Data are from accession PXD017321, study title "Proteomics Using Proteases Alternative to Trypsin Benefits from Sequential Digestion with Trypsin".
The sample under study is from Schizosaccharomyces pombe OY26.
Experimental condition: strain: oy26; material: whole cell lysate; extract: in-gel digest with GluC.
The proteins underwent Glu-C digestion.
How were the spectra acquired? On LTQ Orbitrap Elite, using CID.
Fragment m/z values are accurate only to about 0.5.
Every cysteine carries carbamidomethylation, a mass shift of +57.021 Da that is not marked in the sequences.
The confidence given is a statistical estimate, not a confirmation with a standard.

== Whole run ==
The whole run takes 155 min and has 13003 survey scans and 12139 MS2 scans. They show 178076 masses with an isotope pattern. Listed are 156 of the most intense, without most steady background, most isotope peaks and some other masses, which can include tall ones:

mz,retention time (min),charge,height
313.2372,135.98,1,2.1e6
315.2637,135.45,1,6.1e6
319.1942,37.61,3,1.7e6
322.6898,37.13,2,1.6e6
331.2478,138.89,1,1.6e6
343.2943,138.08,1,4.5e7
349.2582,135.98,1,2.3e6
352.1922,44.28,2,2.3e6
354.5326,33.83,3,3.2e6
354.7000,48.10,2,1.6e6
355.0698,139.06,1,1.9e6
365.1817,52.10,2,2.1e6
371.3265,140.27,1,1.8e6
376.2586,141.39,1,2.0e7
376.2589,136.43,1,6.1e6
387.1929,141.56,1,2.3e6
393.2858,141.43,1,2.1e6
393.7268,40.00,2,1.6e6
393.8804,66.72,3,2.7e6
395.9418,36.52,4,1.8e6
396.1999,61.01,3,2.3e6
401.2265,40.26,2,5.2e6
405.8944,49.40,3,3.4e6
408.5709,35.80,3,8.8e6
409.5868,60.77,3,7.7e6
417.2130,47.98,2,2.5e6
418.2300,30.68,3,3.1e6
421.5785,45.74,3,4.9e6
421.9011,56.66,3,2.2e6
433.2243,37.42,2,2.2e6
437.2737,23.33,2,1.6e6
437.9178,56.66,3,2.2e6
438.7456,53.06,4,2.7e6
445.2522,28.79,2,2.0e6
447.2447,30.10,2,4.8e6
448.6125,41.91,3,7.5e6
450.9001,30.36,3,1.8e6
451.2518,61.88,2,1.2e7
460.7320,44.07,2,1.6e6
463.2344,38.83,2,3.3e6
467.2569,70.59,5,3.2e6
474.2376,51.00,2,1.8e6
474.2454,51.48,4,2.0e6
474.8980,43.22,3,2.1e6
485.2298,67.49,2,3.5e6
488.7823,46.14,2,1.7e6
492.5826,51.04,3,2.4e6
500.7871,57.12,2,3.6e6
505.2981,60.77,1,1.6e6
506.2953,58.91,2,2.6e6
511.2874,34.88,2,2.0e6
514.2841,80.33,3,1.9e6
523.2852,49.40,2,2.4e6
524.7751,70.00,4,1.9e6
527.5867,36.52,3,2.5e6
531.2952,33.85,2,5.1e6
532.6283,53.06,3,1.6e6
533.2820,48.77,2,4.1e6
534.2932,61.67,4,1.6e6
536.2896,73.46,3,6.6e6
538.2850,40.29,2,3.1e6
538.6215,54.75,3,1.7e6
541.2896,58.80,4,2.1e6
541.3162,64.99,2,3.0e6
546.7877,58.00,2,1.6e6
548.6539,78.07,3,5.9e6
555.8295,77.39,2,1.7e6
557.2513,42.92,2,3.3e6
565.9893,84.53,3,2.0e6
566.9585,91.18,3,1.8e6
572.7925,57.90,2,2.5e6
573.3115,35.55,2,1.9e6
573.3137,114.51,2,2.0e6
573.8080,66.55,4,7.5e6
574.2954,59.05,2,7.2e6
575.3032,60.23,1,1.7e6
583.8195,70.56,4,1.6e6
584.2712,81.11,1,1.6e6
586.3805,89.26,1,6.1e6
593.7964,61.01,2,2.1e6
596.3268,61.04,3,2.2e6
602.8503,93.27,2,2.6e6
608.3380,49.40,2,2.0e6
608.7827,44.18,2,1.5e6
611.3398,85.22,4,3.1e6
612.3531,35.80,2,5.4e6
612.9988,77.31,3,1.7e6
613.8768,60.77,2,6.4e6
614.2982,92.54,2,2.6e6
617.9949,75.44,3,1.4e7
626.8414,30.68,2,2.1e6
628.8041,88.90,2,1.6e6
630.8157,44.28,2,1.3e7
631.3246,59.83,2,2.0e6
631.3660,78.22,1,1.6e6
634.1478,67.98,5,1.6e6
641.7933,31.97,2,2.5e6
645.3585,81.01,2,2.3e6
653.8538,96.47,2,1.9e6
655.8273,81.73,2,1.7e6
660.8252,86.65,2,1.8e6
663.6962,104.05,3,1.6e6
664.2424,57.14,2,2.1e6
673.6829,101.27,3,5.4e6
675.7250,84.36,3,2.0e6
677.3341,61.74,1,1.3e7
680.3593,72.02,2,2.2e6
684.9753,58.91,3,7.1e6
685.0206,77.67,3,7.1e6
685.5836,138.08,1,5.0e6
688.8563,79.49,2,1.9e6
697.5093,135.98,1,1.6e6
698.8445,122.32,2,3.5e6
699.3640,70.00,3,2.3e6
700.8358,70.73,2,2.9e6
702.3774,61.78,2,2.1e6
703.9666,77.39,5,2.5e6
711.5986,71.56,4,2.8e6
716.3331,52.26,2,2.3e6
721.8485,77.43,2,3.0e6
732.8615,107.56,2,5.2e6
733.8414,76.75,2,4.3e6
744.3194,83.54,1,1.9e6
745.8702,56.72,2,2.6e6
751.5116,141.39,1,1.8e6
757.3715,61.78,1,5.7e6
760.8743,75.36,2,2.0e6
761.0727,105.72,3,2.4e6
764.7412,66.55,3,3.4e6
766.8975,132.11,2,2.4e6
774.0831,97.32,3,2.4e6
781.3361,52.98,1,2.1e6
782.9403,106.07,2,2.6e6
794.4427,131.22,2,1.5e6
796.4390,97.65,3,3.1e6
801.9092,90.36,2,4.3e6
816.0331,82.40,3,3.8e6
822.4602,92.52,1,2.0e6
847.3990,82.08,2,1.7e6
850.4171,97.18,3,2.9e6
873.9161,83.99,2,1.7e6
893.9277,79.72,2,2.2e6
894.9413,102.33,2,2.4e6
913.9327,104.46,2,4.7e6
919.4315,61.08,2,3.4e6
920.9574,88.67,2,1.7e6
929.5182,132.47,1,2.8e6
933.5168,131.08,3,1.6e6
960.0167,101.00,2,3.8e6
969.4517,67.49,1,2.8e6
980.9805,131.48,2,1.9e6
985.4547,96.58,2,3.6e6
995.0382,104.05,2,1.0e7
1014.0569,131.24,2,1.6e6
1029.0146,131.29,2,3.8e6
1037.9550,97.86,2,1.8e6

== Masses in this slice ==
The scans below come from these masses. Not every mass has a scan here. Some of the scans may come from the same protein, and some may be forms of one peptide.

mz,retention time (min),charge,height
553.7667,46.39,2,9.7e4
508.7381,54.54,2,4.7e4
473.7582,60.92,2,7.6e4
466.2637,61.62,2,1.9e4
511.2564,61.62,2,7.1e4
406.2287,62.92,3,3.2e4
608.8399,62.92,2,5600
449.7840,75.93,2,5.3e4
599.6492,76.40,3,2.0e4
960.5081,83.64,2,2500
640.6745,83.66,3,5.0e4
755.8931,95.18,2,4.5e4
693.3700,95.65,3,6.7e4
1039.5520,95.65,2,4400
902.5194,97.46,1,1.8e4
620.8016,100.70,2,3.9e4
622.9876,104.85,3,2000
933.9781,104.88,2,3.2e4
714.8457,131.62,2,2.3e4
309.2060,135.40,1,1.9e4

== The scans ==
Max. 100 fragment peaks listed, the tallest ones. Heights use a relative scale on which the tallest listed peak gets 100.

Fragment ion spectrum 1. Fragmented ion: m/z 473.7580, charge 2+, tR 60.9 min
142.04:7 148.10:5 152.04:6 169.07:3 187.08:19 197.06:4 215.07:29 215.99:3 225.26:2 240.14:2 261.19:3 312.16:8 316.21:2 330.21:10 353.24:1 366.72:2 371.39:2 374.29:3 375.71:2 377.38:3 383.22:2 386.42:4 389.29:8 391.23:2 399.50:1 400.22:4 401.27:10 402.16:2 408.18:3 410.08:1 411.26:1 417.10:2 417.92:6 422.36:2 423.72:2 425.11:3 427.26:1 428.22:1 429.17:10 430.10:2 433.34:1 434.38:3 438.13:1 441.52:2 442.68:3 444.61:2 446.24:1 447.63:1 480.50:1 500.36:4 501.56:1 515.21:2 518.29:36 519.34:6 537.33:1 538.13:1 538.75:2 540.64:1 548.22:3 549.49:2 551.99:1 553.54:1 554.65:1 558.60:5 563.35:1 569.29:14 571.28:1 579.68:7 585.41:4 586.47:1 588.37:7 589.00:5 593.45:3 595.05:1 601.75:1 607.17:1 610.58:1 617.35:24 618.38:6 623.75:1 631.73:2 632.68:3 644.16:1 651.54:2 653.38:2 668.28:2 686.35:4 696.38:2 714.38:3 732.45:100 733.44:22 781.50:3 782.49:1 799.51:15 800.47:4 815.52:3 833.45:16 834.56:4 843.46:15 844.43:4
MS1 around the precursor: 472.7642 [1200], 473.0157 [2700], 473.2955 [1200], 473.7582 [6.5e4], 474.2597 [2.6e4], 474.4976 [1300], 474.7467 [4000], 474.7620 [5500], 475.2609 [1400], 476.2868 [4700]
Best match: LTDVEKLE
Estimated confidence: 99%
Other possibilities: none
Protein: Serine palmitoyltransferase 1 (lcb1, O59682)
Identified fragments: y1 = 148.10, a2 = 187.08, b2 = 215.07, y2 = 261.19, b3-18 = 312.16, b3 = 330.21, y6^2 = 366.72, y3 = 389.29, a4 = 401.27, b4 = 429.17, b4 iso1 = 430.10, y4-18 = 500.36, y4-18 iso1 = 501.56, y4 = 518.29, y4 iso1 = 519.34, y5 = 617.35, y5 iso1 = 618.38, b6 = 686.35, y6-18 = 714.38, y6 = 732.45, y6 iso1 = 733.44, b7-18 = 781.50, b7 = 799.51, b7 iso1 = 800.47, y7-18 = 815.52, y7 = 833.45, y7 iso1 = 834.56

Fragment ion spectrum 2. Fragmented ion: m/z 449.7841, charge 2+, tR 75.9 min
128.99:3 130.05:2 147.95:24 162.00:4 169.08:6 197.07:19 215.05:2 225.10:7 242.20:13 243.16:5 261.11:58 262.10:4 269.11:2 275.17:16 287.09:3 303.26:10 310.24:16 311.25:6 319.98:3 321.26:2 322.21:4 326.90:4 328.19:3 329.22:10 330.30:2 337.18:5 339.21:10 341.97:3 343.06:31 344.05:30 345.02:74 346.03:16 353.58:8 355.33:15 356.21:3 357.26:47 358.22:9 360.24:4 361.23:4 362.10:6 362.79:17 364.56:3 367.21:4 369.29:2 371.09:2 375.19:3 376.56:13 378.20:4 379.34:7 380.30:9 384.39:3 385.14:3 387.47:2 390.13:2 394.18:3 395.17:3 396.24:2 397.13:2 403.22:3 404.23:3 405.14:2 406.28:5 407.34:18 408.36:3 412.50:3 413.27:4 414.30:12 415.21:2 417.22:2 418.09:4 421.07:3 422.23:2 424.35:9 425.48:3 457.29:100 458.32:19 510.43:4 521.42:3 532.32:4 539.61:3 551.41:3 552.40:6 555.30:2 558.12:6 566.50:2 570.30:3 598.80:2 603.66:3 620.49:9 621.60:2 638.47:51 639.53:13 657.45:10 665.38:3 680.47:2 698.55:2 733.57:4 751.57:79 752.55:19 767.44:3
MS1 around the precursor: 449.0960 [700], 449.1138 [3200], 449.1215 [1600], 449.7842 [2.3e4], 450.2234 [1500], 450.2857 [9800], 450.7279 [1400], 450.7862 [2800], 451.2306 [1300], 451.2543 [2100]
Best match: LKSIPVLE
Estimated confidence: 99%
Other possibilities: none
Protein: Serine palmitoyltransferase 1 (lcb1, O59682)
Identified fragments: y1 = 147.95, b2-17 = 225.10, b2 = 242.20, y2 = 261.11, b3 = 329.22, y3 = 360.24, a4 = 414.30, b4-18 = 424.35, b4-18 iso1 = 425.48, y4 = 457.29, y4 iso1 = 458.32, b5-18 = 521.42, y5-18 = 552.40, y5 = 570.30, b6-18 = 620.49, b6-18 iso1 = 621.60, b6 = 638.47, b6 iso1 = 639.53, y6 = 657.45, b7-18 = 733.57, b7 = 751.57, b7 iso1 = 752.55, y7-18 = 767.44

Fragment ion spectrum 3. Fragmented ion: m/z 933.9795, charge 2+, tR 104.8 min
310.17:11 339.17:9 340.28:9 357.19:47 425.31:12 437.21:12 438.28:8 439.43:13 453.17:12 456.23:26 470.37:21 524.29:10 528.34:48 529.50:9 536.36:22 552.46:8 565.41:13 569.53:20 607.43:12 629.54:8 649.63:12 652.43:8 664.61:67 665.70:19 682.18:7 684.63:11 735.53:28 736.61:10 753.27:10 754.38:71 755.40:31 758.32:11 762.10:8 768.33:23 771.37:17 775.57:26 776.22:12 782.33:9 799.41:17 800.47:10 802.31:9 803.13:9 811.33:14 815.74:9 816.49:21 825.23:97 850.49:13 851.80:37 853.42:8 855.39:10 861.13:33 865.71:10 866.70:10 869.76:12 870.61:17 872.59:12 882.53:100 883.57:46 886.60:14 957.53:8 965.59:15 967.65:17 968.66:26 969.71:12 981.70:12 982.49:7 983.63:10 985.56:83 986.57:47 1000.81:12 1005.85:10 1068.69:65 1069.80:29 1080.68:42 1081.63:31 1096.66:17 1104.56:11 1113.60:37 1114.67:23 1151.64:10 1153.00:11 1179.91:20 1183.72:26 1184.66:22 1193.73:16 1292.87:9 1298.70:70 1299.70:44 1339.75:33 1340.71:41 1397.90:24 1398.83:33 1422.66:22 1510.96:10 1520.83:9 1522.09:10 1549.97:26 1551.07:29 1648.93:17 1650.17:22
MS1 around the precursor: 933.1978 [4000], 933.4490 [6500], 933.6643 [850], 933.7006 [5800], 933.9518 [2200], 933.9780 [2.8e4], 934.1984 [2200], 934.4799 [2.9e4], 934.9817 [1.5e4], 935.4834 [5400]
Best match: INELVDDWKPEPLVAE
Estimated confidence: 99%
Other possibilities: none
Protein: Serine palmitoyltransferase 1 (lcb1, O59682)
Identified fragments: b3-18 = 339.17, b3-17 = 340.28, b3 = 357.19, b4 = 470.37, y5 = 528.34, y5 iso1 = 529.50, y7 = 754.38, y7 iso1 = 755.40, a7 = 771.37, b7-17 = 782.33, b7 = 799.41, b7 iso1 = 800.47, b14^2 = 825.23, y8 = 882.53, y8 iso1 = 883.57, a8 = 957.53, b8 = 985.56, b8 iso1 = 986.57, y9 = 1068.69, y9 iso1 = 1069.80, b9-17 = 1096.66, b9 = 1113.60, b9 iso1 = 1114.67, y10 = 1183.72, y10 iso1 = 1184.66, b10-17 = 1193.73, y11 = 1298.70, y11 iso1 = 1299.70, b11 = 1339.75, y12 = 1397.90, y13 = 1510.96, b13 = 1549.97, b13 iso1 = 1551.07, b14 = 1648.93

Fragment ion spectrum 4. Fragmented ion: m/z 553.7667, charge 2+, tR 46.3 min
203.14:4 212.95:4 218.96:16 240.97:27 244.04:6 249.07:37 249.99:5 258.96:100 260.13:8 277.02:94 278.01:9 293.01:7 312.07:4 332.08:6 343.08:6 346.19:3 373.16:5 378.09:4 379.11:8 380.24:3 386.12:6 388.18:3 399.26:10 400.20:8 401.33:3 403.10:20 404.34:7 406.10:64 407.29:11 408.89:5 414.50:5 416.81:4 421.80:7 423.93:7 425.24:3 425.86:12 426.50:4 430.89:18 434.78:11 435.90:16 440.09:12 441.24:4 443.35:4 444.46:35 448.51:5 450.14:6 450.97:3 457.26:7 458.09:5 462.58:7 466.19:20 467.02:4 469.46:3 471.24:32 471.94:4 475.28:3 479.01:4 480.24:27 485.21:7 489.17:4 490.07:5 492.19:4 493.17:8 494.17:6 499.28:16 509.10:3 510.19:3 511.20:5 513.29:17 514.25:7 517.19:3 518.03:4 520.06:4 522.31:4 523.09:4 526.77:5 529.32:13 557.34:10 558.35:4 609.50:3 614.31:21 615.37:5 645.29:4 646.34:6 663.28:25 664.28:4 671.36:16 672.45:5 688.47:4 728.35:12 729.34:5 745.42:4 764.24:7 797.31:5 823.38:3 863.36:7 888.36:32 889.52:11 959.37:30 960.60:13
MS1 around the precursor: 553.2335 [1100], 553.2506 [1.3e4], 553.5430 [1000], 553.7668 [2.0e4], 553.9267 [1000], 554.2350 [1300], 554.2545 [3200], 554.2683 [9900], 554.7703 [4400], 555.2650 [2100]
Best match: SRVTLGGGCAE
Estimated confidence: 99%
Other possibilities: none
Protein: Probable T-complex protein 1 subunit beta (cct2, Q10147)
Identified fragments: y2 = 218.96, b2 = 244.04, b3 = 343.08, y3 = 379.11, y4 = 435.90, b4 = 444.46, b10^2 = 480.24, y5 = 493.17, a5 = 529.32, b5 = 557.34, b5 iso1 = 558.35, b6 = 614.31, b6 iso1 = 615.37, y7-18 = 645.29, y7 = 663.28, y7 iso1 = 664.28, b7 = 671.36, b7 iso1 = 672.45, b8 = 728.35, b8 iso1 = 729.34, y8 = 764.24, y9 = 863.36, b9 = 888.36, b9 iso1 = 889.52, b10 = 959.37

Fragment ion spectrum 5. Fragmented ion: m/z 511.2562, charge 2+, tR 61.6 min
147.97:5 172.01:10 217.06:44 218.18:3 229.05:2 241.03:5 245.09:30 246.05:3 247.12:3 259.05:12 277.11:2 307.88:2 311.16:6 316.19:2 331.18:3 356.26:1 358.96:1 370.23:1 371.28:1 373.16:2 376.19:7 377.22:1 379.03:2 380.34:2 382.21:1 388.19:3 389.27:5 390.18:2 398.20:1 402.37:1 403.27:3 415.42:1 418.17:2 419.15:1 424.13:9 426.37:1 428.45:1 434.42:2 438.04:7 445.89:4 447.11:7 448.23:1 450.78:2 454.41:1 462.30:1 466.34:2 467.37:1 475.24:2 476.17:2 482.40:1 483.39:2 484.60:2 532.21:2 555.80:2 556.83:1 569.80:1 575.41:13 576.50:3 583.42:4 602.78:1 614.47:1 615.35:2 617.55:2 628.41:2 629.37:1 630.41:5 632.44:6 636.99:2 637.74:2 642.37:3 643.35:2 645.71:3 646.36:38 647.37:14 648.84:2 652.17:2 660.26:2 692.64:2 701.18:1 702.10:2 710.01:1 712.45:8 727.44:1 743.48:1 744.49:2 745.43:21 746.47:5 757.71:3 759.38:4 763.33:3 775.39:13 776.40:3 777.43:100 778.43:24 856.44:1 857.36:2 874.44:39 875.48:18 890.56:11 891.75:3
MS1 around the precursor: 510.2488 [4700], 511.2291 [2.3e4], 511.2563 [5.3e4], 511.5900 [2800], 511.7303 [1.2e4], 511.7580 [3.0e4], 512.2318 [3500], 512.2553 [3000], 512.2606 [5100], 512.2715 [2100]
Best match: MLMAKAVEE
Estimated confidence: 99%
Other possibilities: none
Protein: Probable T-complex protein 1 subunit beta (cct2, Q10147)
Identified fragments: y1 = 147.97, a2 = 217.06, b2 = 245.09, y2-18 = 259.05, y2 = 277.11, y7^2 = 389.27, y8^2 = 445.89, y5 or b5 = 575.41, y6 = 646.36, y6 iso1 = 647.37, b7 = 745.43, b7 iso1 = 746.47, y7-18 = 759.38, y7 = 777.43, y7 iso1 = 778.43, b8 = 874.44, b8 iso1 = 875.48, y8 = 890.56, y8 iso1 = 891.75

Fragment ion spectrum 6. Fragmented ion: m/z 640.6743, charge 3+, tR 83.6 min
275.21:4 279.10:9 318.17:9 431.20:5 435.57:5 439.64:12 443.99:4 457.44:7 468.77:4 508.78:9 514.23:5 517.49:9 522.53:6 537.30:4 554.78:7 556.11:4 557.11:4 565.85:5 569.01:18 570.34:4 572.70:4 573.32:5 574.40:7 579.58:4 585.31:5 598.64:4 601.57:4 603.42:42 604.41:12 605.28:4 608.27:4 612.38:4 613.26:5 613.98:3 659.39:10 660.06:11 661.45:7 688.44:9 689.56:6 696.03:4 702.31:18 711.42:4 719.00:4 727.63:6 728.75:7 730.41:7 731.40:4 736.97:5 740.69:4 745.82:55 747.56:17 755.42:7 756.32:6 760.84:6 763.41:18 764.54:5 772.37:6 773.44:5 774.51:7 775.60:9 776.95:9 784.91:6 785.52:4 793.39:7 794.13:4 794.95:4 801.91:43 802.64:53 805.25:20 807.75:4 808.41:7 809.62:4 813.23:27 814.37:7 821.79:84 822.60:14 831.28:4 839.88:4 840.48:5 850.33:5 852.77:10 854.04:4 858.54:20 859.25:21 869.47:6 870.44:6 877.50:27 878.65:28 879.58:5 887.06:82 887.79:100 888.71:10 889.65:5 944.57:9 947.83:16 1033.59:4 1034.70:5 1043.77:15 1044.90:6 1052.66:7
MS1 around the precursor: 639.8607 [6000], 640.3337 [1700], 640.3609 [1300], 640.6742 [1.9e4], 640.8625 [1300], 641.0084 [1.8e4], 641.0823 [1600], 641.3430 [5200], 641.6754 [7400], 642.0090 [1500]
Best match: GFILNKTIGVNCPKVME
Estimated confidence: 99%
Other possibilities: none
Protein: Probable T-complex protein 1 subunit beta (cct2, Q10147)
Identified fragments: y2 = 279.10, b3 = 318.17, y9^2 = 517.49, y5 = 603.42, y5 iso1 = 604.41, b12^2 = 659.39, y12^2 = 688.44, y13^2 = 745.82, y6 = 763.41, y6 iso1 = 764.54, b7 = 774.51, y14^2 = 801.91, b15^2 = 821.79, y15^2 = 858.54, y7 = 877.50, b16^2 = 887.06, b9 = 944.57, y9 = 1033.59, b10 = 1043.77, b10 iso1 = 1044.90

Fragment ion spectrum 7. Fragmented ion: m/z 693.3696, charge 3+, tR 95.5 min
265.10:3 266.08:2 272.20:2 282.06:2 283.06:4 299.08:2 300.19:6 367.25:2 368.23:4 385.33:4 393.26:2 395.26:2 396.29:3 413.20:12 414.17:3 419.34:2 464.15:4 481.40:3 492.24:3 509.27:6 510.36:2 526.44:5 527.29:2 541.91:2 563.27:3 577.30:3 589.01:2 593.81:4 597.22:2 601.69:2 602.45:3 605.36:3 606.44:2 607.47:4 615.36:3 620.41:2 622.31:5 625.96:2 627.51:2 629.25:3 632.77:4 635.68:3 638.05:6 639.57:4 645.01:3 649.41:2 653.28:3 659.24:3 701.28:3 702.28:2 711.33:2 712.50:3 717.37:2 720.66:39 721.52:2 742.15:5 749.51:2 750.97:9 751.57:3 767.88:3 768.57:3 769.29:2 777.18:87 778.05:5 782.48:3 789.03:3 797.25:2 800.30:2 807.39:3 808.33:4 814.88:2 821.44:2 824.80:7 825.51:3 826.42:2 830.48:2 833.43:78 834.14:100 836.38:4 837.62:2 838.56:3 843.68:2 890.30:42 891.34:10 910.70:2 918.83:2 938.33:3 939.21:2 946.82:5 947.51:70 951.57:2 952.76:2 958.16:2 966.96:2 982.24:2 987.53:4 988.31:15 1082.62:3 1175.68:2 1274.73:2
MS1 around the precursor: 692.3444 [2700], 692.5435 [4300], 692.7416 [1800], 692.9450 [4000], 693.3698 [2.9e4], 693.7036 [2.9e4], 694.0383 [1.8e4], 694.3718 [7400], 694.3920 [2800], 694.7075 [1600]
Best match: NANILIANTAMDTDKVKVF
Estimated confidence: 99%
Other possibilities: none
Protein: Probable T-complex protein 1 subunit beta (cct2, Q10147)
Identified fragments: b3 = 300.19, b5 = 526.44, b5 iso1 = 527.29, y9^2 = 541.91, y5 = 620.41, b6 = 639.57, y13^2 = 720.66, y14^2 = 777.18, y15^2 = 833.43, b16^2 = 843.68, y16^2 = 890.30, y9 = 1082.62

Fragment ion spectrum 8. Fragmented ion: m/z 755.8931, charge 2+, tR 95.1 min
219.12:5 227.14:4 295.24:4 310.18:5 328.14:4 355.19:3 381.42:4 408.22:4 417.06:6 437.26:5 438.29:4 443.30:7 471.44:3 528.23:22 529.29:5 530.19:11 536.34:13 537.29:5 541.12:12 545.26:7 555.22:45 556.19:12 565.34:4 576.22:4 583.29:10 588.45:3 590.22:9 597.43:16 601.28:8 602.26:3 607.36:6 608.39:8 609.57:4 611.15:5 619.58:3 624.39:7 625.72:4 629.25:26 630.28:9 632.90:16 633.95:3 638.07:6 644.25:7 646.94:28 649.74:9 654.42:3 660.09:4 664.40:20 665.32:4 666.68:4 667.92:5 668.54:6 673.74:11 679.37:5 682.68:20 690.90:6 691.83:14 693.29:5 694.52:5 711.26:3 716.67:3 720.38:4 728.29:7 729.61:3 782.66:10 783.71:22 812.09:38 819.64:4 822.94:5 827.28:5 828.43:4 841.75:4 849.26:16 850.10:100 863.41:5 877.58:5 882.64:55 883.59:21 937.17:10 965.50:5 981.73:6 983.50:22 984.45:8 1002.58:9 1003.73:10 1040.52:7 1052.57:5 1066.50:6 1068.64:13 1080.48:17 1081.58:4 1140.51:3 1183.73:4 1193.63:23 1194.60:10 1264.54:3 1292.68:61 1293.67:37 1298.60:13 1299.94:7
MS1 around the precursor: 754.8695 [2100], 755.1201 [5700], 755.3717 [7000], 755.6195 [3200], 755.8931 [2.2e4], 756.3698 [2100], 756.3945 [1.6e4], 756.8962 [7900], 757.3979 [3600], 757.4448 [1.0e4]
Relative to scan 3, the neutral mass is about 356.17 Da lighter. The peaks in common include that scan's y5, y8, y9, y10 and y11. Shifted by that mass: that scan's b7 to 443.30 (b4 here), b8 to 629.25 (b5 here), b11 to 983.50 (b8 here), b13 to 1193.63 (b10 here), b14 to 1292.68 (b11 here).
Best match: LVDDWKPEPLVAE
Estimated confidence: 99%
Other possibilities: none
Protein: Serine palmitoyltransferase 1 (lcb1, O59682)
Identified fragments: y2 = 219.12, b3-18 = 310.18, b3 = 328.14, b4 = 443.30, y5 = 528.23, y5 iso1 = 529.29, y10-18^2 = 583.29, b10^2 = 597.43, a5 = 601.28, b5 = 629.25, b5 iso1 = 630.28, b11^2 = 646.94, y11^2 = 649.74, y8 = 882.64, y8 iso1 = 883.59, b8-18 = 965.50, b8 = 983.50, b8 iso1 = 984.45, a9 = 1052.57, y9 = 1068.64, b9 = 1080.48, b9 iso1 = 1081.58, y10 = 1183.73, b10 = 1193.63, b10 iso1 = 1194.60, b11 = 1292.68, b11 iso1 = 1293.67, y11 = 1298.60

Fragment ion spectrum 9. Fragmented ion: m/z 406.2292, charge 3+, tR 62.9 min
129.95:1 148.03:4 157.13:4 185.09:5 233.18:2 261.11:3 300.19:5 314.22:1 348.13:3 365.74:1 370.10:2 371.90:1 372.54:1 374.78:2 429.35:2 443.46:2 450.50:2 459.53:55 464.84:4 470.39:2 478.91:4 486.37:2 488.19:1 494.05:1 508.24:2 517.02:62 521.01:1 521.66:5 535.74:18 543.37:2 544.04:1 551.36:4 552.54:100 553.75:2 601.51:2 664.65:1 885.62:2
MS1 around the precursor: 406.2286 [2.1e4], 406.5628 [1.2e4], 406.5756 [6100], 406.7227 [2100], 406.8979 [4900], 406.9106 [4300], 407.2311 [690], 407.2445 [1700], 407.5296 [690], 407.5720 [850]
Best match: IADMRAKGILE
Estimated confidence: 99%
Other possibilities: none
Protein: Probable T-complex protein 1 subunit beta (cct2, Q10147)
Identified fragments: y1 = 148.03, a2 = 157.13, b2 = 185.09, y2 = 261.11, b3 = 300.19, y8^2 = 459.53, b9^2 = 478.91, y9^2 = 517.02, b10^2 = 535.74, y10-18^2 = 543.37, y10^2 = 552.54

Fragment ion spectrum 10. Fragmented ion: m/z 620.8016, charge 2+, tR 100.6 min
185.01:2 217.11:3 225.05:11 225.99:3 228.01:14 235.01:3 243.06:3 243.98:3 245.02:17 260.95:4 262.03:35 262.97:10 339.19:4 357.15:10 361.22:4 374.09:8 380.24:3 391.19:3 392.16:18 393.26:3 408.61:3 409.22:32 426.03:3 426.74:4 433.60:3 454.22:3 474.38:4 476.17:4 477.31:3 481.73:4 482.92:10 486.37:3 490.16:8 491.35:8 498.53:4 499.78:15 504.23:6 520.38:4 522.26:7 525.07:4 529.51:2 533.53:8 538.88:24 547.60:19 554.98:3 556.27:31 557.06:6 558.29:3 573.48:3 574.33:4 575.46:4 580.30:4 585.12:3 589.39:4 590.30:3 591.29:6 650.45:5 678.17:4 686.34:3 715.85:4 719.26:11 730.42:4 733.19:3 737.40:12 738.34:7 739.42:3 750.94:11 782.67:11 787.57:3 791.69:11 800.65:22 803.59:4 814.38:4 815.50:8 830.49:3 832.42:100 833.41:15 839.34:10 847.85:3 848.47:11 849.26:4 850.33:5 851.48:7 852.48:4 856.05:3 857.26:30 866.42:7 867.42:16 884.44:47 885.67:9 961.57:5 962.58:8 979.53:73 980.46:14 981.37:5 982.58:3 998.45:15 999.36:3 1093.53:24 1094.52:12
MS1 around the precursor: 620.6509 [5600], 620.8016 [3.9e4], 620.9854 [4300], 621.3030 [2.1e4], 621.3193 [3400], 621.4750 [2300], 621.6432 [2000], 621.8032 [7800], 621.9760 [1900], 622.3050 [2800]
Best match: [Acetyl]-SLNPHQIFNE
Estimated confidence: 99%
Other possibilities: none
Protein: Probable T-complex protein 1 subunit beta (cct2, Q10147)
Identified fragments: b2-18 = 225.05, b2 = 243.06, y2-17 = 245.02, y2 = 262.03, b3-18 = 339.19, b3 = 357.15, y3-18 = 391.19, y3-17 = 392.16, y3-17 iso1 = 393.26, y3 = 409.22, b4 = 454.22, y8^2 = 499.78, y4-18 = 504.23, y4 = 522.26, y9^2 = 556.27, b5-17 = 574.33, b5 = 591.29, b6 = 719.26, b7-18 = 814.38, b7 = 832.42, b7 iso1 = 833.41, y7-18 = 866.42, y7-17 = 867.42, y7 = 884.44, b8-18 = 961.57, b8 = 979.53, y8 = 998.45, y8 iso1 = 999.36, b9 = 1093.53

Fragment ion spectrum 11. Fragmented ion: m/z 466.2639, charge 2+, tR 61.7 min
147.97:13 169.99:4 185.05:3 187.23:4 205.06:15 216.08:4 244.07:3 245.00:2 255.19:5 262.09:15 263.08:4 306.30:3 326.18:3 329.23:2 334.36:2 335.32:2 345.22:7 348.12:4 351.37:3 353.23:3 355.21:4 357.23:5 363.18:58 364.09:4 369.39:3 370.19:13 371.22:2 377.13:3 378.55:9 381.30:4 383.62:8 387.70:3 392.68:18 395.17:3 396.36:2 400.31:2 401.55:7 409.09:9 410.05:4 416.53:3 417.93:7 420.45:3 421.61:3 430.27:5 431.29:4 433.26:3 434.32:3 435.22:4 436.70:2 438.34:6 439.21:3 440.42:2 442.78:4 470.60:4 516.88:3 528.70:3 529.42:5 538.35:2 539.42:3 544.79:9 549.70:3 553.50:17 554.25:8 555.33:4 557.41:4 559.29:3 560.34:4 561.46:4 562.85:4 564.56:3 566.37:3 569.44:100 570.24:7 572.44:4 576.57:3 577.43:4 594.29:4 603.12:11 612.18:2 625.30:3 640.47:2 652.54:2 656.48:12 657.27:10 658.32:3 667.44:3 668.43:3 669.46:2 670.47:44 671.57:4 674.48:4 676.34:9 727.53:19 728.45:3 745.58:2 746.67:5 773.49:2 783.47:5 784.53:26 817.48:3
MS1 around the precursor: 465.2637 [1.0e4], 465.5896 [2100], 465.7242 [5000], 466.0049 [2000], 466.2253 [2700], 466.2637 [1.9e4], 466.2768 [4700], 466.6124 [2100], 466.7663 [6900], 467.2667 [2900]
Best match: RLSLVTGGE
Estimated confidence: 99%
Other possibilities: none
Protein: Probable T-complex protein 1 subunit beta (cct2, Q10147)
Identified fragments: y1 = 147.97, y2 = 205.06, y3 = 262.09, a3 = 329.23, y4-18 = 345.22, b3 = 357.23, y4 = 363.18, y4 iso1 = 364.09, b8^2 = 392.68, b5 = 569.44, b5 iso1 = 570.24, b6 = 670.47, b6 iso1 = 671.57, b7 = 727.53, b7 iso1 = 728.45, b8 = 784.53

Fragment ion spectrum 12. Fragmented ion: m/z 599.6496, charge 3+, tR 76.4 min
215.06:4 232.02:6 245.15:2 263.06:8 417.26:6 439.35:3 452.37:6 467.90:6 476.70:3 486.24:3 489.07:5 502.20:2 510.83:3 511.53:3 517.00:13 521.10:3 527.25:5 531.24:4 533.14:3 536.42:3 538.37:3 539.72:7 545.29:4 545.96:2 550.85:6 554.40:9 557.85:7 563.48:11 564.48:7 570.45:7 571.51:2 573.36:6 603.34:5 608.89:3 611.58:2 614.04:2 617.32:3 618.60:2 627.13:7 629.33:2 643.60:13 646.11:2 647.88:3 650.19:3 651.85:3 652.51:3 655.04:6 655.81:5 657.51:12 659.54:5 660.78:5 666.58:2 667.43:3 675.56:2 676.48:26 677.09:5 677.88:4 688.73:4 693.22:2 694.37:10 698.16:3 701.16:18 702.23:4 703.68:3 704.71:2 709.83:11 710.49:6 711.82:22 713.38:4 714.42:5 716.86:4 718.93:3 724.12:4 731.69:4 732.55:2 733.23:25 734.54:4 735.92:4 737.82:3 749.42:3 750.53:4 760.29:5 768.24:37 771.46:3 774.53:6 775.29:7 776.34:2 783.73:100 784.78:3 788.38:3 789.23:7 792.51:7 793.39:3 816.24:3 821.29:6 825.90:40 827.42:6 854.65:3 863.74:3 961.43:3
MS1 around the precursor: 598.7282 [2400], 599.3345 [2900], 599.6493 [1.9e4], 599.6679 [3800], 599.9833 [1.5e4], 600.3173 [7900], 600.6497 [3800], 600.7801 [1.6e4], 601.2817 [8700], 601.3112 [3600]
Best match: ACTIVLRGATHQLLDE
Estimated confidence: 99%
Other possibilities: none
Protein: Probable T-complex protein 1 subunit beta (cct2, Q10147)
Identified fragments: b2 = 232.02, y2 = 263.06, b5 = 545.29, y5 = 617.32, y12^2 = 676.48, b13^2 = 711.82, y13^2 = 733.23, b14^2 = 768.24, y14^2 = 783.73, b15^2 = 825.90

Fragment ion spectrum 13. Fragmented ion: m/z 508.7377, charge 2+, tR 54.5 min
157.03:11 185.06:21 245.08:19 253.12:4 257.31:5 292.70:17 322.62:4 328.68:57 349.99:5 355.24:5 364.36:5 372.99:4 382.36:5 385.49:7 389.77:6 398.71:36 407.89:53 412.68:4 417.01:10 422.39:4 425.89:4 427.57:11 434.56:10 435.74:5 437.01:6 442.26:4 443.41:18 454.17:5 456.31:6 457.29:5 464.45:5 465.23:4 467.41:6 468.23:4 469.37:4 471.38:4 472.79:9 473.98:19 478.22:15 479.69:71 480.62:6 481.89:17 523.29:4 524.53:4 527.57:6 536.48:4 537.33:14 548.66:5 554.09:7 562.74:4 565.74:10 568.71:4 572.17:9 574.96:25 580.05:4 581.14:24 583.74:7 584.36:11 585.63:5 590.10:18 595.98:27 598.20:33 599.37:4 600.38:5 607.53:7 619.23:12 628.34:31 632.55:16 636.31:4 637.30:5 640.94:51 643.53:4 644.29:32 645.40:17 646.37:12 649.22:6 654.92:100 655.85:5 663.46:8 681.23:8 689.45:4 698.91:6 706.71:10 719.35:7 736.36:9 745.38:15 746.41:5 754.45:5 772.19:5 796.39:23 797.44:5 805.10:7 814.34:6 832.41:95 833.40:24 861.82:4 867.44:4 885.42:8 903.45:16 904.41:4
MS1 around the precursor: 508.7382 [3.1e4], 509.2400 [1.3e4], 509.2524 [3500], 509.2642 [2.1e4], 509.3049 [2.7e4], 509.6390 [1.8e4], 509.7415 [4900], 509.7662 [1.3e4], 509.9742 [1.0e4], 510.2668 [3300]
Best match: IASTFDHPE
Estimated confidence: 99%
Other possibilities: none
Protein: Probable T-complex protein 1 subunit beta (cct2, Q10147)
Identified fragments: b2 = 185.06, y2 = 245.08, b4-18 = 355.24, y7-18^2 = 407.89, y5 = 644.29, y5 iso1 = 645.40, y6 = 745.38, y6 iso1 = 746.41, b7-18 = 754.45, y7-18 = 814.34, y7 = 832.41, y7 iso1 = 833.40, y8-18 = 885.42, y8 = 903.45, y8 iso1 = 904.41

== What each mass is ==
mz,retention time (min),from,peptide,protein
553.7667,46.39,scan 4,SRVTLGGGCAE,cct2
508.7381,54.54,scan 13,IASTFDHPE,cct2
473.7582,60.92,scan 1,LTDVEKLE,lcb1
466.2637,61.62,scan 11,RLSLVTGGE,cct2
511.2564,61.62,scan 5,MLMAKAVEE,cct2
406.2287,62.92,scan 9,IADMRAKGILE,cct2
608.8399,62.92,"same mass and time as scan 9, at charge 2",IADMRAKGILE,cct2
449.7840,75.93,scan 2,LKSIPVLE,lcb1
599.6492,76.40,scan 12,ACTIVLRGATHQLLDE,cct2
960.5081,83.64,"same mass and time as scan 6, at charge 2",GFILNKTIGVNCPKVME,cct2
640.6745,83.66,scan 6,GFILNKTIGVNCPKVME,cct2
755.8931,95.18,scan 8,LVDDWKPEPLVAE,lcb1
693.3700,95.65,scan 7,NANILIANTAMDTDKVKVF,cct2
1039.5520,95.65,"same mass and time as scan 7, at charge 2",NANILIANTAMDTDKVKVF,cct2
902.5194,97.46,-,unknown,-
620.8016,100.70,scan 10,[Acetyl]-SLNPHQIFNE,cct2
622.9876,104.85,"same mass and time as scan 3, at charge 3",INELVDDWKPEPLVAE,lcb1
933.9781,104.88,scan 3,INELVDDWKPEPLVAE,lcb1
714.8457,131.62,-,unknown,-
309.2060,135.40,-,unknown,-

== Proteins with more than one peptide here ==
- Scans 1, 2, 3 and 8: 4 peptides of Serine palmitoyltransferase 1 (lcb1, O59682). These scans cover residues 84-115 of its 509 residues.
- Scans 4, 5, 6, 7, 9, 10, 11, 12 and 13: 9 peptides of Probable T-complex protein 1 subunit beta (cct2, Q10147). These scans cover residues 2-11, 213-248, 318-335, 366-381, 400-419 and 481-491 of its 527 residues.